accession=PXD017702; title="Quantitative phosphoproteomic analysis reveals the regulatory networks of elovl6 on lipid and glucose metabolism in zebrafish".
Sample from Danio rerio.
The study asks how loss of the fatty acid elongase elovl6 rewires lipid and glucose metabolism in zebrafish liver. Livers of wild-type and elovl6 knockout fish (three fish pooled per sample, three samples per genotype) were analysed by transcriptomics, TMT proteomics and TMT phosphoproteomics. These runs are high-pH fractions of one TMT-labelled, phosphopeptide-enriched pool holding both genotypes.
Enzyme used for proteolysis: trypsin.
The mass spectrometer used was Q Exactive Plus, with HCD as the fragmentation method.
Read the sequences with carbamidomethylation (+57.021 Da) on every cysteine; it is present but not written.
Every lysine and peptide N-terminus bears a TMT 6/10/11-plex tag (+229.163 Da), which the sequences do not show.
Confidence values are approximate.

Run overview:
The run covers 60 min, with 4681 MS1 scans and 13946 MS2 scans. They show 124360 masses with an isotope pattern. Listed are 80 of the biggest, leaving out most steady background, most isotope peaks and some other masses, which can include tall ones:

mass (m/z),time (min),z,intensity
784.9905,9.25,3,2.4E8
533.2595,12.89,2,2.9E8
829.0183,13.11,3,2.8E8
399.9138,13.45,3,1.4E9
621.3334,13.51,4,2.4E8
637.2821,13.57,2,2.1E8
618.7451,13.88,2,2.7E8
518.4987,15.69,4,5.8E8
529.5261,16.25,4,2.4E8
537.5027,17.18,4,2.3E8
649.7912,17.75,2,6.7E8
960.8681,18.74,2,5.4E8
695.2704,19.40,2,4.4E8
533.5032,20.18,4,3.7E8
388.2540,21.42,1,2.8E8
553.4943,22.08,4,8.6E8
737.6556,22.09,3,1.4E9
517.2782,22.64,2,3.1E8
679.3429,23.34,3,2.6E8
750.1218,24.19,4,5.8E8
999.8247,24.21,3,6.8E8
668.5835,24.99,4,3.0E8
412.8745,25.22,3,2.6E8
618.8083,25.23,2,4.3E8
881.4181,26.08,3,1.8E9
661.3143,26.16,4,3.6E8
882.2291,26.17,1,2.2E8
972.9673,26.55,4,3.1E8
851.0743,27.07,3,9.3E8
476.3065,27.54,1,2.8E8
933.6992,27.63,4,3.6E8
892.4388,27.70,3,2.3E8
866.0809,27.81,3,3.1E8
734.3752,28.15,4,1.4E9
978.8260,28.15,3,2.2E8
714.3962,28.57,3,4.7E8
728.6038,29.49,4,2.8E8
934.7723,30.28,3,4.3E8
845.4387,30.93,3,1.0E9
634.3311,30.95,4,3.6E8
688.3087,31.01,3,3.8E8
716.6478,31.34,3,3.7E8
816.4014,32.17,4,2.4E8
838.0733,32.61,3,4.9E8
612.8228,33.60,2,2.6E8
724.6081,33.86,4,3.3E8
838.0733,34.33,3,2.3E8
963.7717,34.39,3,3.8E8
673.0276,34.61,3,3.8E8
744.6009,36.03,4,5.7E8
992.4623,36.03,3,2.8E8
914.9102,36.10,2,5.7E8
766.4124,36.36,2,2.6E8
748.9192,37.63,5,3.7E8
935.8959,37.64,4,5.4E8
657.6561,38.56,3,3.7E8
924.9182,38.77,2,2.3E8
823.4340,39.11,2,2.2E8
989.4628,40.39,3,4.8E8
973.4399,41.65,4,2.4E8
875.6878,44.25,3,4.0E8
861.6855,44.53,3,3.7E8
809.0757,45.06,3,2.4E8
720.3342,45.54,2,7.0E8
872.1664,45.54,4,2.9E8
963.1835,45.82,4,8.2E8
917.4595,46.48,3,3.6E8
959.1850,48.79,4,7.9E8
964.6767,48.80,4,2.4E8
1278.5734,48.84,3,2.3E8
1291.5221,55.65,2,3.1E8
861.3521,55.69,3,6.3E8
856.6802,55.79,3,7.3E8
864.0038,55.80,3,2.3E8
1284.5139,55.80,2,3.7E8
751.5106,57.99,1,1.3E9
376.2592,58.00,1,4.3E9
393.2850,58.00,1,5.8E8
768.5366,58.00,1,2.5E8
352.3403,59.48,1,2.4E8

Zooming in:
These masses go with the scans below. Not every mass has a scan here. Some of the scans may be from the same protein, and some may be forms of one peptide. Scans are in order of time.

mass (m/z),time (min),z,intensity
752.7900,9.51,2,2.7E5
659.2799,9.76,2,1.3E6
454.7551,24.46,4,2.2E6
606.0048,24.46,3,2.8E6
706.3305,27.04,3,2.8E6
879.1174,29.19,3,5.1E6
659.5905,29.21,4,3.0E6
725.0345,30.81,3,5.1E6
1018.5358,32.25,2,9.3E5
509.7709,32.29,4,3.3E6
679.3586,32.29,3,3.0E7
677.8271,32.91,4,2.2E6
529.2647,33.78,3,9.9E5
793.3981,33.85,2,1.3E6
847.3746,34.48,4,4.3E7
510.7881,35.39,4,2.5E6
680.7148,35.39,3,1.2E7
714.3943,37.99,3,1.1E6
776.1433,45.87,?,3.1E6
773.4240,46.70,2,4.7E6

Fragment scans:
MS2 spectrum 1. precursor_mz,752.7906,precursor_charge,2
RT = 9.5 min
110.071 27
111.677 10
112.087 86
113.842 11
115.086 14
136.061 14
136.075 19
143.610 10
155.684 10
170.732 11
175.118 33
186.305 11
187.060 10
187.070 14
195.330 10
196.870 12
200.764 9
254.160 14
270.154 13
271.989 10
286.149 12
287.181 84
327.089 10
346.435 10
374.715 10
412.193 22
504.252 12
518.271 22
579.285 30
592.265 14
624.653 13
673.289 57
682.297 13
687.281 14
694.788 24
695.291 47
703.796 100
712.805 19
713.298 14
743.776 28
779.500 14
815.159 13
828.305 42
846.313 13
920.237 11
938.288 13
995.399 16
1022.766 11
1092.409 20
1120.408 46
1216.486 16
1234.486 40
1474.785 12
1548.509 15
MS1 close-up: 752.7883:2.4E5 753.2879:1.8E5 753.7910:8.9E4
Explained peaks: none made
Proposed sequence: not identified

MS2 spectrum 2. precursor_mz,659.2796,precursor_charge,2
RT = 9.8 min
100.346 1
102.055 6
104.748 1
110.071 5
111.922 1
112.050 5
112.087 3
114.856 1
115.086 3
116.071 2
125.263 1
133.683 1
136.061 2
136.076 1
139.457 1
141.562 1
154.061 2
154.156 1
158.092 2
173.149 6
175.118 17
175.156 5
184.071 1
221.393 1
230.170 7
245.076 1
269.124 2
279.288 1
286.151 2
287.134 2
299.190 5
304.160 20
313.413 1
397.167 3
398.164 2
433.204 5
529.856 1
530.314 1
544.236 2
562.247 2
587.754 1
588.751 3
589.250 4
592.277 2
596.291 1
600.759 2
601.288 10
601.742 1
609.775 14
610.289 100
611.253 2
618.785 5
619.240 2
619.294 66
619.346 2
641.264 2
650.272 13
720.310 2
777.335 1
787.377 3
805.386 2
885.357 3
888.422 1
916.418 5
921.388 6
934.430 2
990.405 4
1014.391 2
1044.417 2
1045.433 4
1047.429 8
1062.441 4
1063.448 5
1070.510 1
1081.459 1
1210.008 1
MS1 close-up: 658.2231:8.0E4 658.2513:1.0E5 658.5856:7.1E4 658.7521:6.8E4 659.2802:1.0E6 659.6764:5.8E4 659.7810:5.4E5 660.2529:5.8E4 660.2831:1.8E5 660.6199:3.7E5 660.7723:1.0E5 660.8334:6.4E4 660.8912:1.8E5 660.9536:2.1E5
Explained peaks:
m/z 175.118: y1 +R
m/z 304.160: y2 +E
m/z 433.204: y3 +E
m/z 562.247: y4 +E
m/z 720.310: y6 +SA
m/z 777.335: y7 +G
m/z 921.388: y9 +GS
m/z 397.167: b1 +S[Phospho]
m/z 885.357: b7
m/z 1014.391: b8 +E
m/z 158.092: y1-NH3
m/z 286.151: y2-H2O
m/z 287.134: y2-NH3
m/z 544.236: y4-H2O
m/z 787.377: b7-H3PO4
m/z 916.418: b8-H3PO4
m/z 610.289: precursor-H3PO4^2
m/z 650.272: precursor-H2O^2
m/z 102.055: immonium E
m/z 112.087: immonium R-NH3
m/z 230.170: whole tag
Proposed sequence: S[Phospho]GSGSAEEER
Posterior probability: 99%
Lower-ranked matches: none
Protein: GRB10-interacting GYF protein 2 (gigyf2, Q4KME6)

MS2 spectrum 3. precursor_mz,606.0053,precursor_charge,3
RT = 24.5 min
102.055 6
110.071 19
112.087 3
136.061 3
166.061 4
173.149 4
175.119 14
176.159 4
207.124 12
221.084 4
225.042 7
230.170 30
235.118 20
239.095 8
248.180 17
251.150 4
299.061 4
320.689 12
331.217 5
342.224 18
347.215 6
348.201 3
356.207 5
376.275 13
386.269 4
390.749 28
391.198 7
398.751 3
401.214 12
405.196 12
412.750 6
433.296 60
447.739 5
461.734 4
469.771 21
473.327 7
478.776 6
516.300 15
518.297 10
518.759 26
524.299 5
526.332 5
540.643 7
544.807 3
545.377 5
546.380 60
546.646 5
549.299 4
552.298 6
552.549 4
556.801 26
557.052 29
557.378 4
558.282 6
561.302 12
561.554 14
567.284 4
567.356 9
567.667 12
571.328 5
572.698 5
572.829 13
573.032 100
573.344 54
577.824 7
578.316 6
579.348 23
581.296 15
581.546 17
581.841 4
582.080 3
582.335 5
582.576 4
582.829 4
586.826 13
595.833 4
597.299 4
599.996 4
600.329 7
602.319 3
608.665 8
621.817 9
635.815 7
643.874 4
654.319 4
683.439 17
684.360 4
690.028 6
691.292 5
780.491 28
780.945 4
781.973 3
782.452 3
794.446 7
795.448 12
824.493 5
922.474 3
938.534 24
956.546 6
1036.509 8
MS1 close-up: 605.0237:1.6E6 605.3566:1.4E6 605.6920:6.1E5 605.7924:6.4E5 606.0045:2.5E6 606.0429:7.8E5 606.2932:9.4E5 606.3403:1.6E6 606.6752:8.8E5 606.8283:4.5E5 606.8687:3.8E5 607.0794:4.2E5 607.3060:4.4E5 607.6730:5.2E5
Explained peaks:
m/z 376.275: y1 +K
m/z 433.296: y2 +G
m/z 546.380: y3 +L
m/z 683.439: y4 +H
m/z 342.224: y4^2
m/z 780.491: y5 +P
m/z 390.749: y5^2
m/z 386.269: b1 +R
m/z 405.196: b5^2
m/z 922.474: b6 +L
m/z 461.734: b6^2
m/z 1036.509: b7 +N
m/z 518.759: b7^2
m/z 567.284: b8^2 +P
m/z 635.815: b9^2 +H
m/z 526.332: b3-H3PO4
m/z 320.689: b4-H3PO4^2
m/z 356.207: b5-H3PO4^2
m/z 824.493: b6-H3PO4
m/z 412.750: b6-H3PO4^2
m/z 938.534: b7-H3PO4
m/z 469.771: b7-H3PO4^2
m/z 518.297: b8-H3PO4^2
m/z 558.282: b8-H2O^2
m/z 586.826: b9-H3PO4^2
m/z 573.344: precursor-H3PO4^3
m/z 599.996: precursor-H2O^3
m/z 600.329: precursor-NH3^3
m/z 207.124: internal PH-CO
m/z 235.118: internal PH
m/z 251.150: internal HL
m/z 348.201: internal PHL
m/z 110.071: immonium H
m/z 112.087: immonium R-NH3
m/z 230.170: whole tag
Proposed sequence: RAS[Phospho]NALNPHLGK
Posterior probability: 99%
Lower-ranked matches: none
Protein: Si:dkey-219c3.2 (si:dkey-219c3.2, E7FFQ2)

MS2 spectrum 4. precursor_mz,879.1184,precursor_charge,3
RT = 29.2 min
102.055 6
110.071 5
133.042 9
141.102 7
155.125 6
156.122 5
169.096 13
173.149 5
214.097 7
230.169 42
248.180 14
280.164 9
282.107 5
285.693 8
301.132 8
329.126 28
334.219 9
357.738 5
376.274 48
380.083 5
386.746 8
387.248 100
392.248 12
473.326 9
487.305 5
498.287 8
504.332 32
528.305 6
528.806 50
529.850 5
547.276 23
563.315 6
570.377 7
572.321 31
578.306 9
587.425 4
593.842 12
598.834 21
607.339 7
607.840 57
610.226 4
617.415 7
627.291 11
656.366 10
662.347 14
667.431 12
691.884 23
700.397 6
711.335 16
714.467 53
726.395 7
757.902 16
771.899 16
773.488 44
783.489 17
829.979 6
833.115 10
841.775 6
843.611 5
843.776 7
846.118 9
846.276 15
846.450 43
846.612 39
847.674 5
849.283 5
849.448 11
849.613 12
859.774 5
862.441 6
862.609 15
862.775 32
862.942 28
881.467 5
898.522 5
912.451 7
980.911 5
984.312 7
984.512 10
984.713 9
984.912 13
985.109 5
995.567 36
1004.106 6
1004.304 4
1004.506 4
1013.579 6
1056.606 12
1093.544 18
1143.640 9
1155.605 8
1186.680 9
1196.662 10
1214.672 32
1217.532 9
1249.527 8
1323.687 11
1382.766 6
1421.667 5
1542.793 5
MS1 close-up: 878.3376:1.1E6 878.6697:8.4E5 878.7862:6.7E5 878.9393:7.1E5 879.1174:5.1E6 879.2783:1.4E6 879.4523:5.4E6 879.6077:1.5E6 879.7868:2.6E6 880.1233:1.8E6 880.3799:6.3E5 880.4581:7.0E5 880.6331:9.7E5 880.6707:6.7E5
Explained peaks:
m/z 376.274: y1 +K
m/z 504.332: y2 +Q
m/z 617.415: y3 +L
m/z 714.467: y4 +P
m/z 357.738: y4^2
m/z 881.467: y5 +S[Phospho]
m/z 1093.544: y7 +PD
m/z 547.276: y7^2
m/z 627.291: y8^2 +C
m/z 1421.667: y10 +PA
m/z 711.335: y10^2
m/z 587.425: b1 +K
m/z 773.488: b3 +AD
m/z 387.248: b3^2
m/z 1056.606: b6 +PAD
m/z 528.806: b6^2
m/z 1143.640: b7 +S
m/z 572.321: b7^2
m/z 1214.672: b8 +A
m/z 607.840: b8^2
m/z 656.366: b9^2 +P
m/z 1382.766: b10 +A
m/z 691.884: b10^2
m/z 1542.793: b11 +C
m/z 771.899: b11^2
m/z 487.305: y2-NH3
m/z 783.489: y5-H3PO4
m/z 392.248: y5-H3PO4^2
m/z 898.522: y6-H3PO4
m/z 995.567: y7-H3PO4
m/z 498.287: y7-H3PO4^2
m/z 1155.605: y8-H3PO4
m/z 578.306: y8-H3PO4^2
m/z 1323.687: y10-H3PO4
m/z 662.347: y10-H3PO4^2
m/z 563.315: b7-H2O^2
m/z 1196.662: b8-H2O
m/z 598.834: b8-H2O^2
m/z 912.451: b14-H3PO4^2
m/z 1186.680: a8
m/z 846.450: precursor-H3PO4^3
m/z 141.102: internal PA-CO
m/z 169.096: internal PA
m/z 329.126: internal PAC
m/z 380.083: internal PDS[Phospho]
m/z 133.042: immonium C(cam)
m/z 230.169: whole tag
Proposed sequence: KADPADSAPACPDS[Phospho]PLQK
Posterior probability: 99%
Lower-ranked matches: none
Protein: [F-actin]-monooxygenase mical2b (mical2b, F1RA39)

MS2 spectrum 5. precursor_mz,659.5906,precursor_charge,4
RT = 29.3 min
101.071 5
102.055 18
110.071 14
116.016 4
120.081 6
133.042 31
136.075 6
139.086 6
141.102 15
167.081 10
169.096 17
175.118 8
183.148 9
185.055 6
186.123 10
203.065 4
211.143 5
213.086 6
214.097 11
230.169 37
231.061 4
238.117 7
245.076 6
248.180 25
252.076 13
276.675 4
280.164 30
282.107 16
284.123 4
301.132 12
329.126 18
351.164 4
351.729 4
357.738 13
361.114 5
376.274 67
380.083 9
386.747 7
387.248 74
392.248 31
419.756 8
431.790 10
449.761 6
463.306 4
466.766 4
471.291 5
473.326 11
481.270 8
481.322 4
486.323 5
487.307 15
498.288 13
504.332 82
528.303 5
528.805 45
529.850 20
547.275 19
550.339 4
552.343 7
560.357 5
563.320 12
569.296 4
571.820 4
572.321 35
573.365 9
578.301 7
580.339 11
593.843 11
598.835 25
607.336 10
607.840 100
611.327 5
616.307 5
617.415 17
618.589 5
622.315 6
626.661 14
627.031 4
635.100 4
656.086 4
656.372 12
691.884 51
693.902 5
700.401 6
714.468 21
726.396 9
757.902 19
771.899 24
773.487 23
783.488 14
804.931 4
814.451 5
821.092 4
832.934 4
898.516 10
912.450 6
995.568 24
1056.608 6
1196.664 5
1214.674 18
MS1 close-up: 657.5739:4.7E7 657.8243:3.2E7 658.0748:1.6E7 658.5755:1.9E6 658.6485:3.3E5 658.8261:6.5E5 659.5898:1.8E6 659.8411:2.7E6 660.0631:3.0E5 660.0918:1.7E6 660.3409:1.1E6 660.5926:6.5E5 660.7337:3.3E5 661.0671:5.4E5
The same neutral mass as scan 4, in a different charge state and at about the same time. The peaks in common include scan 4's b10^2, b11^2, y1, y2, y3, y4, y4^2 and y7^2.
Explained peaks:
m/z 376.274: y1 +K
m/z 504.332: y2 +Q
m/z 617.415: y3 +L
m/z 714.468: y4 +P
m/z 357.738: y4^2
m/z 547.275: y7^2 +PDS[Phospho]
m/z 773.487: b3 +KAD
m/z 387.248: b3^2
m/z 471.291: b5^2 +PA
m/z 1056.608: b6 +D
m/z 528.805: b6^2
m/z 572.321: b7^2 +S
m/z 1214.674: b8 +A
m/z 607.840: b8^2
m/z 656.372: b9^2 +P
m/z 691.884: b10^2 +A
m/z 771.899: b11^2 +C
m/z 486.323: y2-H2O
m/z 487.307: y2-NH3
m/z 783.488: y5-H3PO4
m/z 392.248: y5-H3PO4^2
m/z 898.516: y6-H3PO4
m/z 449.761: y6-H3PO4^2
m/z 995.568: y7-H3PO4
m/z 498.288: y7-H3PO4^2
m/z 578.301: y8-H3PO4^2
m/z 563.320: b7-H2O^2
m/z 1196.664: b8-H2O
m/z 598.835: b8-H2O^2
m/z 912.450: b14-H3PO4^2
m/z 635.100: precursor-H3PO4^4
m/z 141.102: internal PA-CO
m/z 169.096: internal PA
m/z 183.148: internal PL-CO
m/z 185.055: internal DS-H2O
m/z 203.065: internal DS
m/z 211.143: internal PL
m/z 213.086: internal DP
m/z 284.123: internal ADP
m/z 329.126: internal PAC
m/z 380.083: internal PDS[Phospho]
m/z 101.071: immonium Q
m/z 133.042: immonium C(cam)
m/z 230.169: whole tag
Proposed sequence: KADPADSAPACPDS[Phospho]PLQK
Posterior probability: 99%
Lower-ranked matches: none
Protein: [F-actin]-monooxygenase mical2b (mical2b, F1RA39)

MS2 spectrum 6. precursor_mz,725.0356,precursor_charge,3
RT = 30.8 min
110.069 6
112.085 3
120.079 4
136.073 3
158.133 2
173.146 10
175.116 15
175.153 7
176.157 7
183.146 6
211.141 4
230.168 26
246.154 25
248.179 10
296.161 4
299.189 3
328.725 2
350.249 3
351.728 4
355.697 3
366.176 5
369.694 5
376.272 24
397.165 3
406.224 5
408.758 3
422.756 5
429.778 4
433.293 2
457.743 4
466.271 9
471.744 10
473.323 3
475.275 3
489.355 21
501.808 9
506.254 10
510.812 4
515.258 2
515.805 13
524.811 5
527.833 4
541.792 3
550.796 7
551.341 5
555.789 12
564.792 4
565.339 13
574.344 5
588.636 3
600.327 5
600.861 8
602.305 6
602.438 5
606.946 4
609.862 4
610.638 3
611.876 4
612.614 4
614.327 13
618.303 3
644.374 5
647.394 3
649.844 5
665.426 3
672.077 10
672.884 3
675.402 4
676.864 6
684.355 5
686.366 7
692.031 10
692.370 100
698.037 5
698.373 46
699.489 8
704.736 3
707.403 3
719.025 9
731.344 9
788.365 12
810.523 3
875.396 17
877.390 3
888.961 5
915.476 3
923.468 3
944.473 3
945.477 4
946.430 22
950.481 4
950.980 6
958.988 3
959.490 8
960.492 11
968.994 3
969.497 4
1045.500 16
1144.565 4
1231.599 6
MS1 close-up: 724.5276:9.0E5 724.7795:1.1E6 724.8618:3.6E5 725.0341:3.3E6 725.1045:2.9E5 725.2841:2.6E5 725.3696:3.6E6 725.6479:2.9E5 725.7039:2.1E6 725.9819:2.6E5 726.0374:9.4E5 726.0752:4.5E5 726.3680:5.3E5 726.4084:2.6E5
Explained peaks:
m/z 175.116: y1 +R
m/z 246.154: y2 +A
m/z 731.344: y6
m/z 366.176: y6^2
m/z 788.365: y7 +G
m/z 875.396: y8 +S
m/z 946.430: y9 +A
m/z 1045.500: y10 +V
m/z 1144.565: y11 +V
m/z 1231.599: y12 +S
m/z 888.961: y15^2 +KGM
m/z 397.165: b1 +S[Phospho]
m/z 406.224: b3^2 +KG
m/z 471.744: b4^2 +M
m/z 515.258: b5^2 +S
m/z 564.792: b6^2 +V
m/z 614.327: b7^2 +V
m/z 649.844: b8^2 +A
m/z 328.725: b2-H3PO4^2
m/z 422.756: b4-H3PO4^2
m/z 466.271: b5-H3PO4^2
m/z 506.254: b5-H2O^2
m/z 515.805: b6-H3PO4^2
m/z 555.789: b6-H2O^2
m/z 565.339: b7-H3PO4^2
m/z 600.861: b8-H3PO4^2
m/z 644.374: b9-H3PO4^2
m/z 684.355: b9-H2O^2
m/z 672.884: b10-H3PO4^2
m/z 915.476: b14-H3PO4^2
m/z 692.370: precursor-H3PO4^3
m/z 719.025: precursor-H2O^3
m/z 112.085: immonium R-NH3
m/z 230.168: whole tag
Proposed sequence: S[Phospho]KGMSVVASGPCVEAR
Posterior probability: 99%
Lower-ranked matches: none
Protein: Protein cordon-bleu (cobl, E7F568)

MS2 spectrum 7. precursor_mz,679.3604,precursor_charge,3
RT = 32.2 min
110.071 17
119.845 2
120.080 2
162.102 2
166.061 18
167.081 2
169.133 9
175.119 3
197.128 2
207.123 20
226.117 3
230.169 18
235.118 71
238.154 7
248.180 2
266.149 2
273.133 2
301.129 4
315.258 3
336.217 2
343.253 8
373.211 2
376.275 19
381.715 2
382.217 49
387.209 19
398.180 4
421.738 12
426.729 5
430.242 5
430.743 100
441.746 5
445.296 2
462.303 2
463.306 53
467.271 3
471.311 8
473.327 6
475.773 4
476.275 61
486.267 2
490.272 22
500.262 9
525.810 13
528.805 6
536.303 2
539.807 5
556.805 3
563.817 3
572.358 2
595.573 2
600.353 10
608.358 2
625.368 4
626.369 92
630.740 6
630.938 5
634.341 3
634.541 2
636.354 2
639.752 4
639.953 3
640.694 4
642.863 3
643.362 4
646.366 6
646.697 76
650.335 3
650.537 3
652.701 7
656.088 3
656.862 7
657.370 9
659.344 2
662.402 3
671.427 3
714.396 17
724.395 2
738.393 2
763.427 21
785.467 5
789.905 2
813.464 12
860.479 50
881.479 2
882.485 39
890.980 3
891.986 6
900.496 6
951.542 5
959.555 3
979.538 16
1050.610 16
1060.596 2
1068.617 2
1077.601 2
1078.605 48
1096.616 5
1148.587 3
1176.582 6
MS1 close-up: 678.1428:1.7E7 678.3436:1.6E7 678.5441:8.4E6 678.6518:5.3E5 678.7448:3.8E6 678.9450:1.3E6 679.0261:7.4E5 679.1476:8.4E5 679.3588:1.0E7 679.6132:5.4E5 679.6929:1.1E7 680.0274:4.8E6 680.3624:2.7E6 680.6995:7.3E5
Explained peaks:
m/z 376.275: y1 +K
m/z 463.306: y2 +S
m/z 626.369: y3 +Y
m/z 763.427: y4 +H
m/z 382.217: y4^2
m/z 860.479: y5 +P
m/z 430.743: y5^2
m/z 959.555: y6 +V
m/z 528.805: y7^2 +P
m/z 343.253: b1 +L
m/z 471.311: b2 +Q
m/z 600.353: b3 +E
m/z 657.370: b4 +G
m/z 714.396: b5 +G
m/z 813.464: b6 +V
m/z 1176.582: b9 +S[Phospho]PV
m/z 445.296: y2-H2O
m/z 608.358: y3-H2O
m/z 373.211: y4-H2O^2
m/z 421.738: y5-H2O^2
m/z 882.485: b7-H3PO4
m/z 979.538: b8-H3PO4
m/z 1078.605: b9-H3PO4
m/z 656.862: b11-H3PO4^2
m/z 738.393: b12-H3PO4^2
m/z 315.258: a1
m/z 572.358: a3
m/z 785.467: a6
m/z 1148.587: a9
m/z 646.697: precursor-H3PO4^3
m/z 169.133: internal PV-CO
m/z 197.128: internal PV
m/z 207.123: internal PH-CO
m/z 235.118: internal PH
m/z 273.133: internal HY-CO
m/z 301.129: internal HY
m/z 398.180: internal PHY
m/z 110.071: immonium H
m/z 230.169: whole tag
Proposed sequence: LQEGGVS[Phospho]PVPHYSK
Posterior probability: 99%
Lower-ranked matches: none
Protein: Enhancer of mRNA-decapping protein 3 (edc3, Q502M5)

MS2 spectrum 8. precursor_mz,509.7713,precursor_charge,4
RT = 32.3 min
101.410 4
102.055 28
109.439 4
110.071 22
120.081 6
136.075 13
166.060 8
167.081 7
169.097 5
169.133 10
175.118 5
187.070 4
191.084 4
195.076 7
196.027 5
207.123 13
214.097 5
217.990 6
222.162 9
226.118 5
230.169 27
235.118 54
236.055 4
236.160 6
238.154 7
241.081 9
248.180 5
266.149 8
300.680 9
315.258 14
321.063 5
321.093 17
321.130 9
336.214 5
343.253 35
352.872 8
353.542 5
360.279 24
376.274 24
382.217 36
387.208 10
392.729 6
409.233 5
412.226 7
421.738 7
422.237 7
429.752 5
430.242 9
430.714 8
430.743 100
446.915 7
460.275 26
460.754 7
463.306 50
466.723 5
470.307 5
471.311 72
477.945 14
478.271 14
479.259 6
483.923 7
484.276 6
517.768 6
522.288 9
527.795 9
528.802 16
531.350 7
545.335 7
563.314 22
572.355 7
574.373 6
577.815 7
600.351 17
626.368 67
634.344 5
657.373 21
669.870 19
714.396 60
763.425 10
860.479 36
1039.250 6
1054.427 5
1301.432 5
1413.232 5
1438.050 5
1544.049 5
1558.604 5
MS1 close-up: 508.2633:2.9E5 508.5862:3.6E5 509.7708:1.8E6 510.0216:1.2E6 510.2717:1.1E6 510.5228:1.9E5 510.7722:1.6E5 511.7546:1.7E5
Same neutral mass as scan 7, at another charge and at about the same time. Recurring here: that scan's y1, y2, y3, y4, y4^2, y5, y5^2 and y7^2.
Explained peaks:
m/z 376.274: y1 +K
m/z 463.306: y2 +S
m/z 626.368: y3 +Y
m/z 763.425: y4 +H
m/z 382.217: y4^2
m/z 860.479: y5 +P
m/z 430.743: y5^2
m/z 528.802: y7^2 +PV
m/z 352.872: y7^3
m/z 343.253: b1 +L
m/z 471.311: b2 +Q
m/z 600.351: b3 +E
m/z 657.373: b4 +G
m/z 714.396: b5 +G
m/z 421.738: y5-H2O^2
m/z 563.314: y8-H3PO4^2
m/z 669.870: y11-H3PO4^2
m/z 315.258: a1
m/z 572.355: a3
m/z 187.070: internal EG
m/z 207.123: internal PH-CO
m/z 235.118: internal PH
m/z 102.055: immonium E
m/z 110.071: immonium H
m/z 136.075: immonium Y
m/z 230.169: whole tag
m/z 422.237: y5-H2O^2+i
Proposed sequence: LQEGGVS[Phospho]PVPHYSK
Posterior probability: 99%
Lower-ranked matches: none
Protein: Enhancer of mRNA-decapping protein 3 (edc3, Q502M5)

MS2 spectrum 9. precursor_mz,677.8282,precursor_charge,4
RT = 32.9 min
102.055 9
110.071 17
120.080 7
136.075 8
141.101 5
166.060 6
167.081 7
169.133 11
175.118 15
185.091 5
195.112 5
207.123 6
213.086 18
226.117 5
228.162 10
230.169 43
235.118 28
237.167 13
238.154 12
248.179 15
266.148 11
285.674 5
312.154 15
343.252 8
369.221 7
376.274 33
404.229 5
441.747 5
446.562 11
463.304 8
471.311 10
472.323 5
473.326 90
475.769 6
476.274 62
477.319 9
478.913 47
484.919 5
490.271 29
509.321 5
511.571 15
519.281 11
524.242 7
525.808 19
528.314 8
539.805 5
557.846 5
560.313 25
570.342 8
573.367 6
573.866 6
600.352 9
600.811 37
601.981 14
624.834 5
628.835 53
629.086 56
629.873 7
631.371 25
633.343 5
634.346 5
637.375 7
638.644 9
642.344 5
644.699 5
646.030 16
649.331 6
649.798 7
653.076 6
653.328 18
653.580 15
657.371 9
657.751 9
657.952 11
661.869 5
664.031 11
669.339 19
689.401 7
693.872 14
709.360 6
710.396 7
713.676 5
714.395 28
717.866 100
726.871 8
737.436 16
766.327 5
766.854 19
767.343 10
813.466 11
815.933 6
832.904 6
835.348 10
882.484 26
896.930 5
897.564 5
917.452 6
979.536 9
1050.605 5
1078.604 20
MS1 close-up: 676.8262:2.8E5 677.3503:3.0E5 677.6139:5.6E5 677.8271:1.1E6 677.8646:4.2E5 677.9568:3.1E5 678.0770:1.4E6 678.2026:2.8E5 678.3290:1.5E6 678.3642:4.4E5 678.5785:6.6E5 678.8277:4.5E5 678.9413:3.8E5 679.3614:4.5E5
Against scan 7, this peptide measures about 672.22 Da heavier. The peaks in common include that scan's b1, b2, b3, b4, b5 and b6. Moved by the same mass, divided by the ion's charge: that scan's y5^2 to 766.854 (y10^2 here).
Explained peaks:
m/z 175.118: y1 +R
m/z 524.242: y4 +YGE
m/z 649.798: y8^2
m/z 766.854: y10^2 +PH
m/z 511.571: y10^3
m/z 343.252: b1 +L
m/z 471.311: b2 +Q
m/z 600.352: b3 +E
m/z 657.371: b4 +G
m/z 714.395: b5 +G
m/z 813.466: b6 +V
m/z 519.281: y7-H3PO4^2
m/z 600.811: y8-H3PO4^2
m/z 669.339: y9-H3PO4^2
m/z 717.866: y10-H3PO4^2
m/z 815.933: y12-H3PO4^2
m/z 882.484: b7-H3PO4
m/z 979.536: b8-H3PO4
m/z 1078.604: b9-H3PO4
m/z 653.328: precursor-H3PO4^4
m/z 102.055: immonium E
m/z 110.071: immonium H
m/z 136.075: immonium Y
m/z 230.169: whole tag
m/z 653.580: precursor-H3PO4^4+i
Proposed sequence: LQEGGVS[Phospho]PVPHYSKS[Phospho]YGER
Posterior probability: 55%
Lower-ranked matches: LQEGGVS[Phospho]PVPHYS[Phospho]KSYGER (confidence 45%)
Localization is not certain.
Protein: Enhancer of mRNA-decapping protein 3 (edc3, Q502M5)

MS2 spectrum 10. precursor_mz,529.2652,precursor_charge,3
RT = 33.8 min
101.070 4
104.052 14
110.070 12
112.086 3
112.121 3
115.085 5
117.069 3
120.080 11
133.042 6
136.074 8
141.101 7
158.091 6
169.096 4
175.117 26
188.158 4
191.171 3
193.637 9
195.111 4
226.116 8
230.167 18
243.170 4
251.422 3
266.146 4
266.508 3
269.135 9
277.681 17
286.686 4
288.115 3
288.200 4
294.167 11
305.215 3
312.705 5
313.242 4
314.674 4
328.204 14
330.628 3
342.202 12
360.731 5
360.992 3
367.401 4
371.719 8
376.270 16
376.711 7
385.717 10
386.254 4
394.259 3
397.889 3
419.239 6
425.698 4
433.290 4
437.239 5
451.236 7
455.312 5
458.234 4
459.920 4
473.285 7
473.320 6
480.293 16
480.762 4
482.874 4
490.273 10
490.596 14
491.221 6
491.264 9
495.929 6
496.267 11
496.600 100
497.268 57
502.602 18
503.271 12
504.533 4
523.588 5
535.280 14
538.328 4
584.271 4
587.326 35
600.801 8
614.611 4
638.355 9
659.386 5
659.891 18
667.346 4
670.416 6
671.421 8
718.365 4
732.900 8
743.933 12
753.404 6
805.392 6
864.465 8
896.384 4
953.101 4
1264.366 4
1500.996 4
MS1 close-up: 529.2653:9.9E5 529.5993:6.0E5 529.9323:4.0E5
Explained peaks:
m/z 175.117: y1 +R
m/z 288.200: y2 +L
m/z 419.239: y3 +M
m/z 490.273: y4 +A
m/z 587.326: y5 +P
m/z 294.167: y5^2
m/z 718.365: y6 +M
m/z 805.392: y7 +S
m/z 193.637: b1^2 +R
m/z 243.170: b2^2 +V
m/z 584.271: b8^2
m/z 158.091: y1-NH3
m/z 277.681: b3-H3PO4^2
m/z 342.202: b4-H3PO4^2
m/z 385.717: b5-H3PO4^2
m/z 425.698: b5-H2O^2
m/z 451.236: b6-H3PO4^2
m/z 491.221: b6-H2O^2
m/z 535.280: b8-H3PO4^2
m/z 600.801: b9-H3PO4^2
m/z 496.600: precursor-H3PO4^3
m/z 523.588: precursor-NH3^3
m/z 104.052: immonium M
m/z 112.086: immonium R-NH3
m/z 230.167: whole tag
Proposed sequence: RVS[Phospho]ESMPAMLR
Posterior probability: 99%
Lower-ranked matches: none
Protein: pantothenate kinase (pank2, B8A4W8)

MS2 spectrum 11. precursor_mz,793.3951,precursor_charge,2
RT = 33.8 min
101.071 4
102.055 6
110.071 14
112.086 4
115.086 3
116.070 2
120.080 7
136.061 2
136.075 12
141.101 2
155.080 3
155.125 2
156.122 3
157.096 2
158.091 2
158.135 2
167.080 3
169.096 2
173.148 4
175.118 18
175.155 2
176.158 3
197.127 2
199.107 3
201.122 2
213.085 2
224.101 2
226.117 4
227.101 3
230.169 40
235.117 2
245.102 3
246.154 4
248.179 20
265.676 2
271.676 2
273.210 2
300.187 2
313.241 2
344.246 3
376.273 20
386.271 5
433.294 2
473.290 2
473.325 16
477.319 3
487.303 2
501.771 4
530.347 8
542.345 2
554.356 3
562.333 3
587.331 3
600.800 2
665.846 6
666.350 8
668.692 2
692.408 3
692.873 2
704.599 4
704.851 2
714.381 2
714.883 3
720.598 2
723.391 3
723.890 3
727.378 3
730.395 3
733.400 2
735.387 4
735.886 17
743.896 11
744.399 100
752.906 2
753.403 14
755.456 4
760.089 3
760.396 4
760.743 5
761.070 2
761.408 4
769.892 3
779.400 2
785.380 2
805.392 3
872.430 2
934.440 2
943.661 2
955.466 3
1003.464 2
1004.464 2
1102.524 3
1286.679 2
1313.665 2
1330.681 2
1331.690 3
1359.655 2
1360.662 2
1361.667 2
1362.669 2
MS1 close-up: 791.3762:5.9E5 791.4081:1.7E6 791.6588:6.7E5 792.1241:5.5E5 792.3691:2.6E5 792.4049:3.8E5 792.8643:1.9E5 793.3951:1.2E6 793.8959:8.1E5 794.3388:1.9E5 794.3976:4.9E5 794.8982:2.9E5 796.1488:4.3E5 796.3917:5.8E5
Same neutral mass as scan 10, at another charge and at about the same time. Recurring here: scan 10's y1, y5 and y7.
Explained peaks:
m/z 175.118: y1 +R
m/z 587.331: y5
m/z 805.392: y7 +SM
m/z 934.440: y8 +E
m/z 386.271: b1 +R
m/z 158.091: y1-NH3
m/z 1003.464: y9-H3PO4
m/z 1102.524: y10-H3PO4
m/z 554.356: b3-H3PO4
m/z 600.800: b9-H3PO4^2
m/z 1313.665: b10-H3PO4
m/z 744.399: precursor-H3PO4^2
m/z 102.055: immonium E
m/z 112.086: immonium R-NH3
m/z 230.169: whole tag
m/z 1004.464: y9-H3PO4+i
Proposed sequence: RVS[Phospho]ESMPAMLR
Posterior probability: 98%
Lower-ranked matches: none
Protein: pantothenate kinase (pank2, B8A4W8)

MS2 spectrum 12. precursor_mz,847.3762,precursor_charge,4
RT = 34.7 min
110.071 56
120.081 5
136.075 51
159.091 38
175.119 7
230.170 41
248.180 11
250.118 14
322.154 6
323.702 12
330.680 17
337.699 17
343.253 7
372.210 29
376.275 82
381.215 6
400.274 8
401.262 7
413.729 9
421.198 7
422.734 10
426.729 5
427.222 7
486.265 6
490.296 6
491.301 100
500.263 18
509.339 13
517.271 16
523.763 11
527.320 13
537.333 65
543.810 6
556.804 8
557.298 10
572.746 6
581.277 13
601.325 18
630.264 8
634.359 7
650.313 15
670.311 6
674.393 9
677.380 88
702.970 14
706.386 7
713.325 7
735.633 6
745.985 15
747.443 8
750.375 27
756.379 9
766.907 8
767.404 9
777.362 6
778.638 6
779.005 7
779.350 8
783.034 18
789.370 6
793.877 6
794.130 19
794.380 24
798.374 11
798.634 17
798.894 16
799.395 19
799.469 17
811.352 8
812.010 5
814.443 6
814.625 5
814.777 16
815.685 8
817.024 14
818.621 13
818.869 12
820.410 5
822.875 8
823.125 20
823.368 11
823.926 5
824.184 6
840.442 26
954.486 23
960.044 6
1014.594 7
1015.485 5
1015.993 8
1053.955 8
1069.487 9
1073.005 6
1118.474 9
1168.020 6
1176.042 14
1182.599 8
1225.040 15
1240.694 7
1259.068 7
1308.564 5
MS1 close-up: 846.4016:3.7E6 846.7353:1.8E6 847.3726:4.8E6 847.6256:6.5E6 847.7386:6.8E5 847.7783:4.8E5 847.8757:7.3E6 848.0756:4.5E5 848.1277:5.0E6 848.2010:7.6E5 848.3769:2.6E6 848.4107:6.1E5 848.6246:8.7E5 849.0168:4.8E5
Explained peaks:
m/z 376.275: y1 +K
m/z 491.301: y2 +D
m/z 677.380: y3 +W
m/z 840.442: y4 +Y
m/z 954.486: y5 +N
m/z 1182.599: y7 +EV
m/z 820.410: y11^2
m/z 815.685: y18^3
m/z 343.253: b1 +I
m/z 400.274: b2 +G
m/z 537.333: b3 +H
m/z 674.393: b4 +H
m/z 337.699: b4^2
m/z 421.198: b5^2 +S[Phospho]
m/z 572.746: b8^2 +TSD
m/z 630.264: b9^2 +D
m/z 735.633: b17^3
m/z 778.638: b18^3 +E
m/z 330.680: y3-NH3^2
m/z 1015.485: y15-H3PO4^2
m/z 1073.005: y16-H3PO4^2
m/z 372.210: b5-H3PO4^2
m/z 422.734: b6-H3PO4^2
m/z 523.763: b8-H3PO4^2
m/z 581.277: b9-H3PO4^2
m/z 1053.955: b17-H3PO4^2
m/z 1118.474: b18-H3PO4^2
m/z 1168.020: b19-H3PO4^2
m/z 1225.040: b20-H3PO4^2
m/z 509.339: a3
m/z 822.875: precursor-H3PO4^4
m/z 110.071: immonium H
m/z 136.075: immonium Y
m/z 159.091: immonium W
m/z 230.170: whole tag
m/z 823.125: precursor-H3PO4^4+i
m/z 823.368: precursor-H3PO4^4+2i
m/z 1015.993: y15-H3PO4^2+i
Proposed sequence: IGHHS[Phospho]TSDDSS[Phospho]AYRSVDEVNYWDK
Posterior probability: 35%
Lower-ranked matches: IGHHS[Phospho]TSDDS[Phospho]SAYRSVDEVNYWDK (confidence 30%); IGHHS[Phospho]TSDDSSAYRS[Phospho]VDEVNYWDK (confidence 25%)
Localization is not certain.
Protein: 2-oxoisovalerate dehydrogenase subunit alpha (bckdha, Q4VBU0)

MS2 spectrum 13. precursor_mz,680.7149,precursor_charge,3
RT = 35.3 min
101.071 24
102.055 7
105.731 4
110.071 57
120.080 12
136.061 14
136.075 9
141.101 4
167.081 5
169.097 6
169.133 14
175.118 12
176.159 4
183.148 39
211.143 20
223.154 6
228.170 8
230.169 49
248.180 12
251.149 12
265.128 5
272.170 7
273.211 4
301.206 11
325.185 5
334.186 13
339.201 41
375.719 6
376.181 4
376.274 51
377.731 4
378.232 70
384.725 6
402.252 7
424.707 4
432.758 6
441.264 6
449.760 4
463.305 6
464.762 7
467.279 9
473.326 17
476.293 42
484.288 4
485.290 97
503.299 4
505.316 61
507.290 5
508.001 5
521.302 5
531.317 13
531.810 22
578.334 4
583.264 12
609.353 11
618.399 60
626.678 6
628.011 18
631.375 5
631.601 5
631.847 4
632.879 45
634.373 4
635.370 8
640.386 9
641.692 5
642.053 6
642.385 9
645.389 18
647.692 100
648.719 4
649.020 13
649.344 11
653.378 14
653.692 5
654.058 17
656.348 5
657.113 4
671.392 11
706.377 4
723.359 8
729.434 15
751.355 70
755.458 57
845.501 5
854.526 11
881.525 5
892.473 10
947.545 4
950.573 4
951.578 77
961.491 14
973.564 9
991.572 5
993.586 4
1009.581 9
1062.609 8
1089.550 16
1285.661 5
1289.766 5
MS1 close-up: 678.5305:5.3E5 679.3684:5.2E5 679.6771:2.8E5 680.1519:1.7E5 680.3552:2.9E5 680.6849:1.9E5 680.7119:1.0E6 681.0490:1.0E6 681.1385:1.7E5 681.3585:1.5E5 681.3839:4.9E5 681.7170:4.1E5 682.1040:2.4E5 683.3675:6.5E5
Explained peaks:
m/z 376.274: y1 +K
m/z 505.316: y2 +E
m/z 618.399: y3 +L
m/z 755.458: y4 +H
m/z 378.232: y4^2
m/z 854.526: y5 +V
m/z 951.578: y6 +P
m/z 476.293: y6^2
m/z 1289.766: y9 +PIQ
m/z 645.389: y9^2
m/z 729.434: y11^2 +PA
m/z 301.206: b1 +A
m/z 402.252: b2 +T
m/z 583.264: b3 +T[Phospho]
m/z 751.355: b5 +PA
m/z 961.491: b7 +PI
m/z 1089.550: b8 +Q
m/z 1285.661: b10 +PV
m/z 1062.609: y7-NH3
m/z 531.317: y7-H2O^2
m/z 531.810: y7-NH3^2
m/z 485.290: b3-H3PO4
m/z 653.378: b5-H3PO4
m/z 991.572: b8-H3PO4
m/z 273.211: a1
m/z 723.359: a5
m/z 141.101: internal PA-CO
m/z 169.097: internal PA
m/z 183.148: internal PI-CO
m/z 211.143: internal PI
m/z 223.154: internal HL-CO
m/z 251.149: internal HL
m/z 325.185: internal QPV
m/z 334.186: internal PVH
m/z 339.201: internal PIQ
m/z 507.290: internal PAPIQ
m/z 101.071: immonium Q
m/z 102.055: immonium E
m/z 110.071: immonium H
m/z 230.169: whole tag
Proposed sequence: ATT[Phospho]PAPIQPVHLEK
Posterior probability: 98%
Lower-ranked matches: none
Protein: GRB10-interacting GYF protein 2 (gigyf2, Q4KME6)

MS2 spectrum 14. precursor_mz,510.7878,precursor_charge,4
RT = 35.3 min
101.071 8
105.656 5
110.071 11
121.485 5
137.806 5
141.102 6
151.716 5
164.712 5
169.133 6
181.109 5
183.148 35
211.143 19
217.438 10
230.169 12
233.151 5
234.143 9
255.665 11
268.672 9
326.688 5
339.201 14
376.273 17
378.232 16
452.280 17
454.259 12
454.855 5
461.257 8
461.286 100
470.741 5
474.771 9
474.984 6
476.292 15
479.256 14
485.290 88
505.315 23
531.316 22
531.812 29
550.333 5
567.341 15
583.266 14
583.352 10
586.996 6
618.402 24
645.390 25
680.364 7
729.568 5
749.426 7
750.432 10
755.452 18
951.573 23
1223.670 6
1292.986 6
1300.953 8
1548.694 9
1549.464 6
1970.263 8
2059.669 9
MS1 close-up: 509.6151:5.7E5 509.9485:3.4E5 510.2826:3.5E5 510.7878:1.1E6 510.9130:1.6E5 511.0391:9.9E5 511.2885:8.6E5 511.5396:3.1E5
Same neutral mass as scan 13, at another charge and at about the same time. The peaks in common include that scan's y1, y2, y3, y4, y4^2, y6, y6^2 and y9^2.
Explained peaks:
m/z 376.273: y1 +K
m/z 505.315: y2 +E
m/z 618.402: y3 +L
m/z 755.452: y4 +H
m/z 378.232: y4^2
m/z 951.573: y6 +PV
m/z 476.292: y6^2
m/z 645.390: y9^2 +PIQ
m/z 583.266: b3 +ATT[Phospho]
m/z 531.316: y7-H2O^2
m/z 531.812: y7-NH3^2
m/z 485.290: b3-H3PO4
m/z 750.432: b6-H3PO4
m/z 183.148: internal PI-CO
m/z 211.143: internal PI
m/z 339.201: internal PIQ
m/z 479.256: internal VHLE
m/z 101.071: immonium Q
m/z 110.071: immonium H
m/z 230.169: whole tag
Proposed sequence: ATT[Phospho]PAPIQPVHLEK
Posterior probability: 65%
Lower-ranked matches: AT[Phospho]TPAPIQPVHLEK (confidence 35%)
Localization is not certain.
Protein: GRB10-interacting GYF protein 2 (gigyf2, Q4KME6)

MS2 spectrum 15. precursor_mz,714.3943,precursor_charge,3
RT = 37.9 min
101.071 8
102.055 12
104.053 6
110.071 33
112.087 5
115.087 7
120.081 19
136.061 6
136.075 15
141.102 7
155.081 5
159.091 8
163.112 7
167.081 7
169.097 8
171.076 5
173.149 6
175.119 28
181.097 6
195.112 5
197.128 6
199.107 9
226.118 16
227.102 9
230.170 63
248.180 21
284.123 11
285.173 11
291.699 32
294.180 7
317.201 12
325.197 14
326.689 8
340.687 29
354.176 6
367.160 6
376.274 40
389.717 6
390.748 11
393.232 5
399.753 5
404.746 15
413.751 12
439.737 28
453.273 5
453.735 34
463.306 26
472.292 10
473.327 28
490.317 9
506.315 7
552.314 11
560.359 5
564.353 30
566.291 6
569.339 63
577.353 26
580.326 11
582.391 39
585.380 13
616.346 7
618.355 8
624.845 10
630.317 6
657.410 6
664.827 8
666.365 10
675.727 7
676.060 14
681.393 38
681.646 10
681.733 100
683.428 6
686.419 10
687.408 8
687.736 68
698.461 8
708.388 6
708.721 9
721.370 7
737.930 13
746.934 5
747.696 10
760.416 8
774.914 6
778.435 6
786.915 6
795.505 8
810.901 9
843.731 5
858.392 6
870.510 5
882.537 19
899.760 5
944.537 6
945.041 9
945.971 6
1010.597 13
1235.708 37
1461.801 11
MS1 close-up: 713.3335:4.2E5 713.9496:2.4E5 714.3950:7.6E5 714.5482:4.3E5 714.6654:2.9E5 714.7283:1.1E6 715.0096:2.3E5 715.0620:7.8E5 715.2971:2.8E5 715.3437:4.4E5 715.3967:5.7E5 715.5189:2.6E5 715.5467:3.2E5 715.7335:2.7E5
Explained peaks:
m/z 175.119: y1 +R
m/z 569.339: y5
m/z 285.173: y5^2
m/z 795.505: y7 +LL
m/z 882.537: y8 +S
m/z 1010.597: y9 +Q
m/z 1235.708: y11 +PQ
m/z 618.355: y11^2
m/z 1461.801: y13 +PE
m/z 340.687: b3^2 +IRT[Phospho]
m/z 453.735: b5^2 +PE
m/z 566.291: b7^2 +PQ
m/z 630.317: b8^2 +Q
m/z 786.915: b11^2 +SLL
m/z 552.314: y5-NH3
m/z 582.391: b3-H3PO4
m/z 291.699: b3-H3PO4^2
m/z 404.746: b5-H3PO4^2
m/z 453.273: b6-H3PO4^2
m/z 624.845: b9-H3PO4^2
m/z 664.827: b9-H2O^2
m/z 681.393: b10-H3PO4^2
m/z 721.370: b10-H2O^2
m/z 737.930: b11-H3PO4^2
m/z 681.733: precursor-H3PO4^3
m/z 708.388: precursor-H2O^3
m/z 708.721: precursor-NH3^3
m/z 195.112: internal PP
m/z 197.128: internal PV
m/z 199.107: internal PE-CO
m/z 226.118: internal PQ
m/z 227.102: internal PE
m/z 294.180: internal PPV
m/z 354.176: internal PQQ
m/z 101.071: immonium Q
m/z 102.055: immonium E
m/z 112.087: immonium R-NH3
m/z 230.170: whole tag
Proposed sequence: IRT[Phospho]PEPQQSLLPPVTR
Posterior probability: 99%
Lower-ranked matches: none
Protein: GRB10-interacting GYF protein 2 (gigyf2, Q4KME6)

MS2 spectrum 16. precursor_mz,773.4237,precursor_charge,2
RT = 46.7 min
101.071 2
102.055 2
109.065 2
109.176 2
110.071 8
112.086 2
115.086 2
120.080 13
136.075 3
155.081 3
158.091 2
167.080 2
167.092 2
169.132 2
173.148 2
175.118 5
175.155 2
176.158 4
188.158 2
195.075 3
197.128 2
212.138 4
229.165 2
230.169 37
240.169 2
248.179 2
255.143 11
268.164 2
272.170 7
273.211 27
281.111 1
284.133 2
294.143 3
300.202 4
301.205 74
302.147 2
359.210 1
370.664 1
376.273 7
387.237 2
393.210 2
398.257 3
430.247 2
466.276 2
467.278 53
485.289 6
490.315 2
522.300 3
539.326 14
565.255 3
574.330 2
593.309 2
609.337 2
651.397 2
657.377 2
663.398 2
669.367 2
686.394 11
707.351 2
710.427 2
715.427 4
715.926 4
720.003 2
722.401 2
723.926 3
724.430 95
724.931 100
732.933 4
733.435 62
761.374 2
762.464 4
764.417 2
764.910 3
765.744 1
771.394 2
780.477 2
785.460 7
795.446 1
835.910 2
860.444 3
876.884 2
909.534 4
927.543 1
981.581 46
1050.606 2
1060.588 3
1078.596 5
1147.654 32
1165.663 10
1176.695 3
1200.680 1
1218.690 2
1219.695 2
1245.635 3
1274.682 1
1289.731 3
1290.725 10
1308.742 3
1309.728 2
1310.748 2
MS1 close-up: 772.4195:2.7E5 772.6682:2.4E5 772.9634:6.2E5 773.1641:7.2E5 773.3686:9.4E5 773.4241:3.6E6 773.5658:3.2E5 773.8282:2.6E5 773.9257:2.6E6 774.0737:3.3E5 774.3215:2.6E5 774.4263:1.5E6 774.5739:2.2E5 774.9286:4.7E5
Explained peaks:
m/z 175.118: y1 +R
m/z 272.170: y2 +P
m/z 539.326: y5 +PGL
m/z 686.394: y6 +F
m/z 785.460: y7 +V
m/z 981.581: y9 +PV
m/z 1245.635: y11 +PS[Phospho]
m/z 301.205: b1 +A
m/z 398.257: b2 +P
m/z 565.255: b3 +S[Phospho]
m/z 761.374: b5 +PV
m/z 860.444: b6 +V
m/z 158.091: y1-NH3
m/z 255.143: y2-NH3
m/z 522.300: y5-NH3
m/z 669.367: y6-NH3
m/z 1050.606: y10-H3PO4
m/z 1147.654: y11-H3PO4
m/z 574.330: y11-H3PO4^2
m/z 467.278: b3-H3PO4
m/z 663.398: b5-H3PO4
m/z 762.464: b6-H3PO4
m/z 909.534: b7-H3PO4
m/z 1176.695: b10-H3PO4
m/z 273.211: a1
m/z 724.430: precursor-H3PO4^2
m/z 764.417: precursor-H2O^2
m/z 764.910: precursor-NH3^2
m/z 155.081: internal PG
m/z 169.132: internal PV-CO
m/z 197.128: internal PV
m/z 268.164: internal PGL
m/z 302.147: internal FPG
m/z 112.086: immonium R-NH3
m/z 120.080: immonium F
m/z 230.169: whole tag
m/z 724.931: precursor-H3PO4^2+i
Proposed sequence: APS[Phospho]PVVFPGLPR
Posterior probability: 99%
Lower-ranked matches: none
Protein: Si:dkey-260j18.2 protein (si:dkey-260j18.2, A7MD61)

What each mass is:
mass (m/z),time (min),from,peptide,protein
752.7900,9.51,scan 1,unknown,-
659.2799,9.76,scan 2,S[Phospho]GSGSAEEER,gigyf2
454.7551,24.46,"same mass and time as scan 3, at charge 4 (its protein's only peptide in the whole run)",RAS[Phospho]NALNPHLGK,si:dkey-219c3.2 (rests on one peptide)
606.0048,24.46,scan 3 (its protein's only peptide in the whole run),RAS[Phospho]NALNPHLGK,si:dkey-219c3.2 (rests on one peptide)
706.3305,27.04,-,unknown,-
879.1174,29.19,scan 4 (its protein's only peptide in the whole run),KADPADSAPACPDS[Phospho]PLQK,mical2b (rests on one peptide)
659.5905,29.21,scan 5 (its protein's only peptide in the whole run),KADPADSAPACPDS[Phospho]PLQK,mical2b (rests on one peptide)
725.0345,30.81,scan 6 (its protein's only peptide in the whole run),S[Phospho]KGMSVVASGPCVEAR,cobl (rests on one peptide)
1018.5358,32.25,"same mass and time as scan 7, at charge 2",LQEGGVS[Phospho]PVPHYSK,edc3
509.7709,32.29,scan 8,LQEGGVS[Phospho]PVPHYSK,edc3
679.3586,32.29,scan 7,LQEGGVS[Phospho]PVPHYSK,edc3
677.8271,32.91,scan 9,LQEGGVS[Phospho]PVPHYSKS[Phospho]YGER (site uncertain),edc3
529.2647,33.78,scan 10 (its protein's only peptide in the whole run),RVS[Phospho]ESMPAMLR,pank2 (rests on one peptide)
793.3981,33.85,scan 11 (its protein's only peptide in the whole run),RVS[Phospho]ESMPAMLR,pank2 (rests on one peptide)
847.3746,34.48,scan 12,IGHHS[Phospho]TSDDSS[Phospho]AYRSVDEVNYWDK (site uncertain),bckdha
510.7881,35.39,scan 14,ATT[Phospho]PAPIQPVHLEK (site uncertain),gigyf2
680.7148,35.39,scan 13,ATT[Phospho]PAPIQPVHLEK,gigyf2
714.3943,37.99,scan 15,IRT[Phospho]PEPQQSLLPPVTR,gigyf2
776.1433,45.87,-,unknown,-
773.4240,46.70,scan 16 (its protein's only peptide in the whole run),APS[Phospho]PVVFPGLPR,si:dkey-260j18.2 (rests on one peptide)

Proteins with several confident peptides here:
- Scans 2, 13, 14 and 15: 3 peptides of GRB10-interacting GYF protein 2 (gigyf2, Q4KME6). These scans cover residues 277-286, 393-406 and 691-706 of its 1329 residues.
- Scans 7, 8 and 9: 2 peptides of Enhancer of mRNA-decapping protein 3 (edc3, Q502M5). These scans cover residues 122-140 of its 507 residues.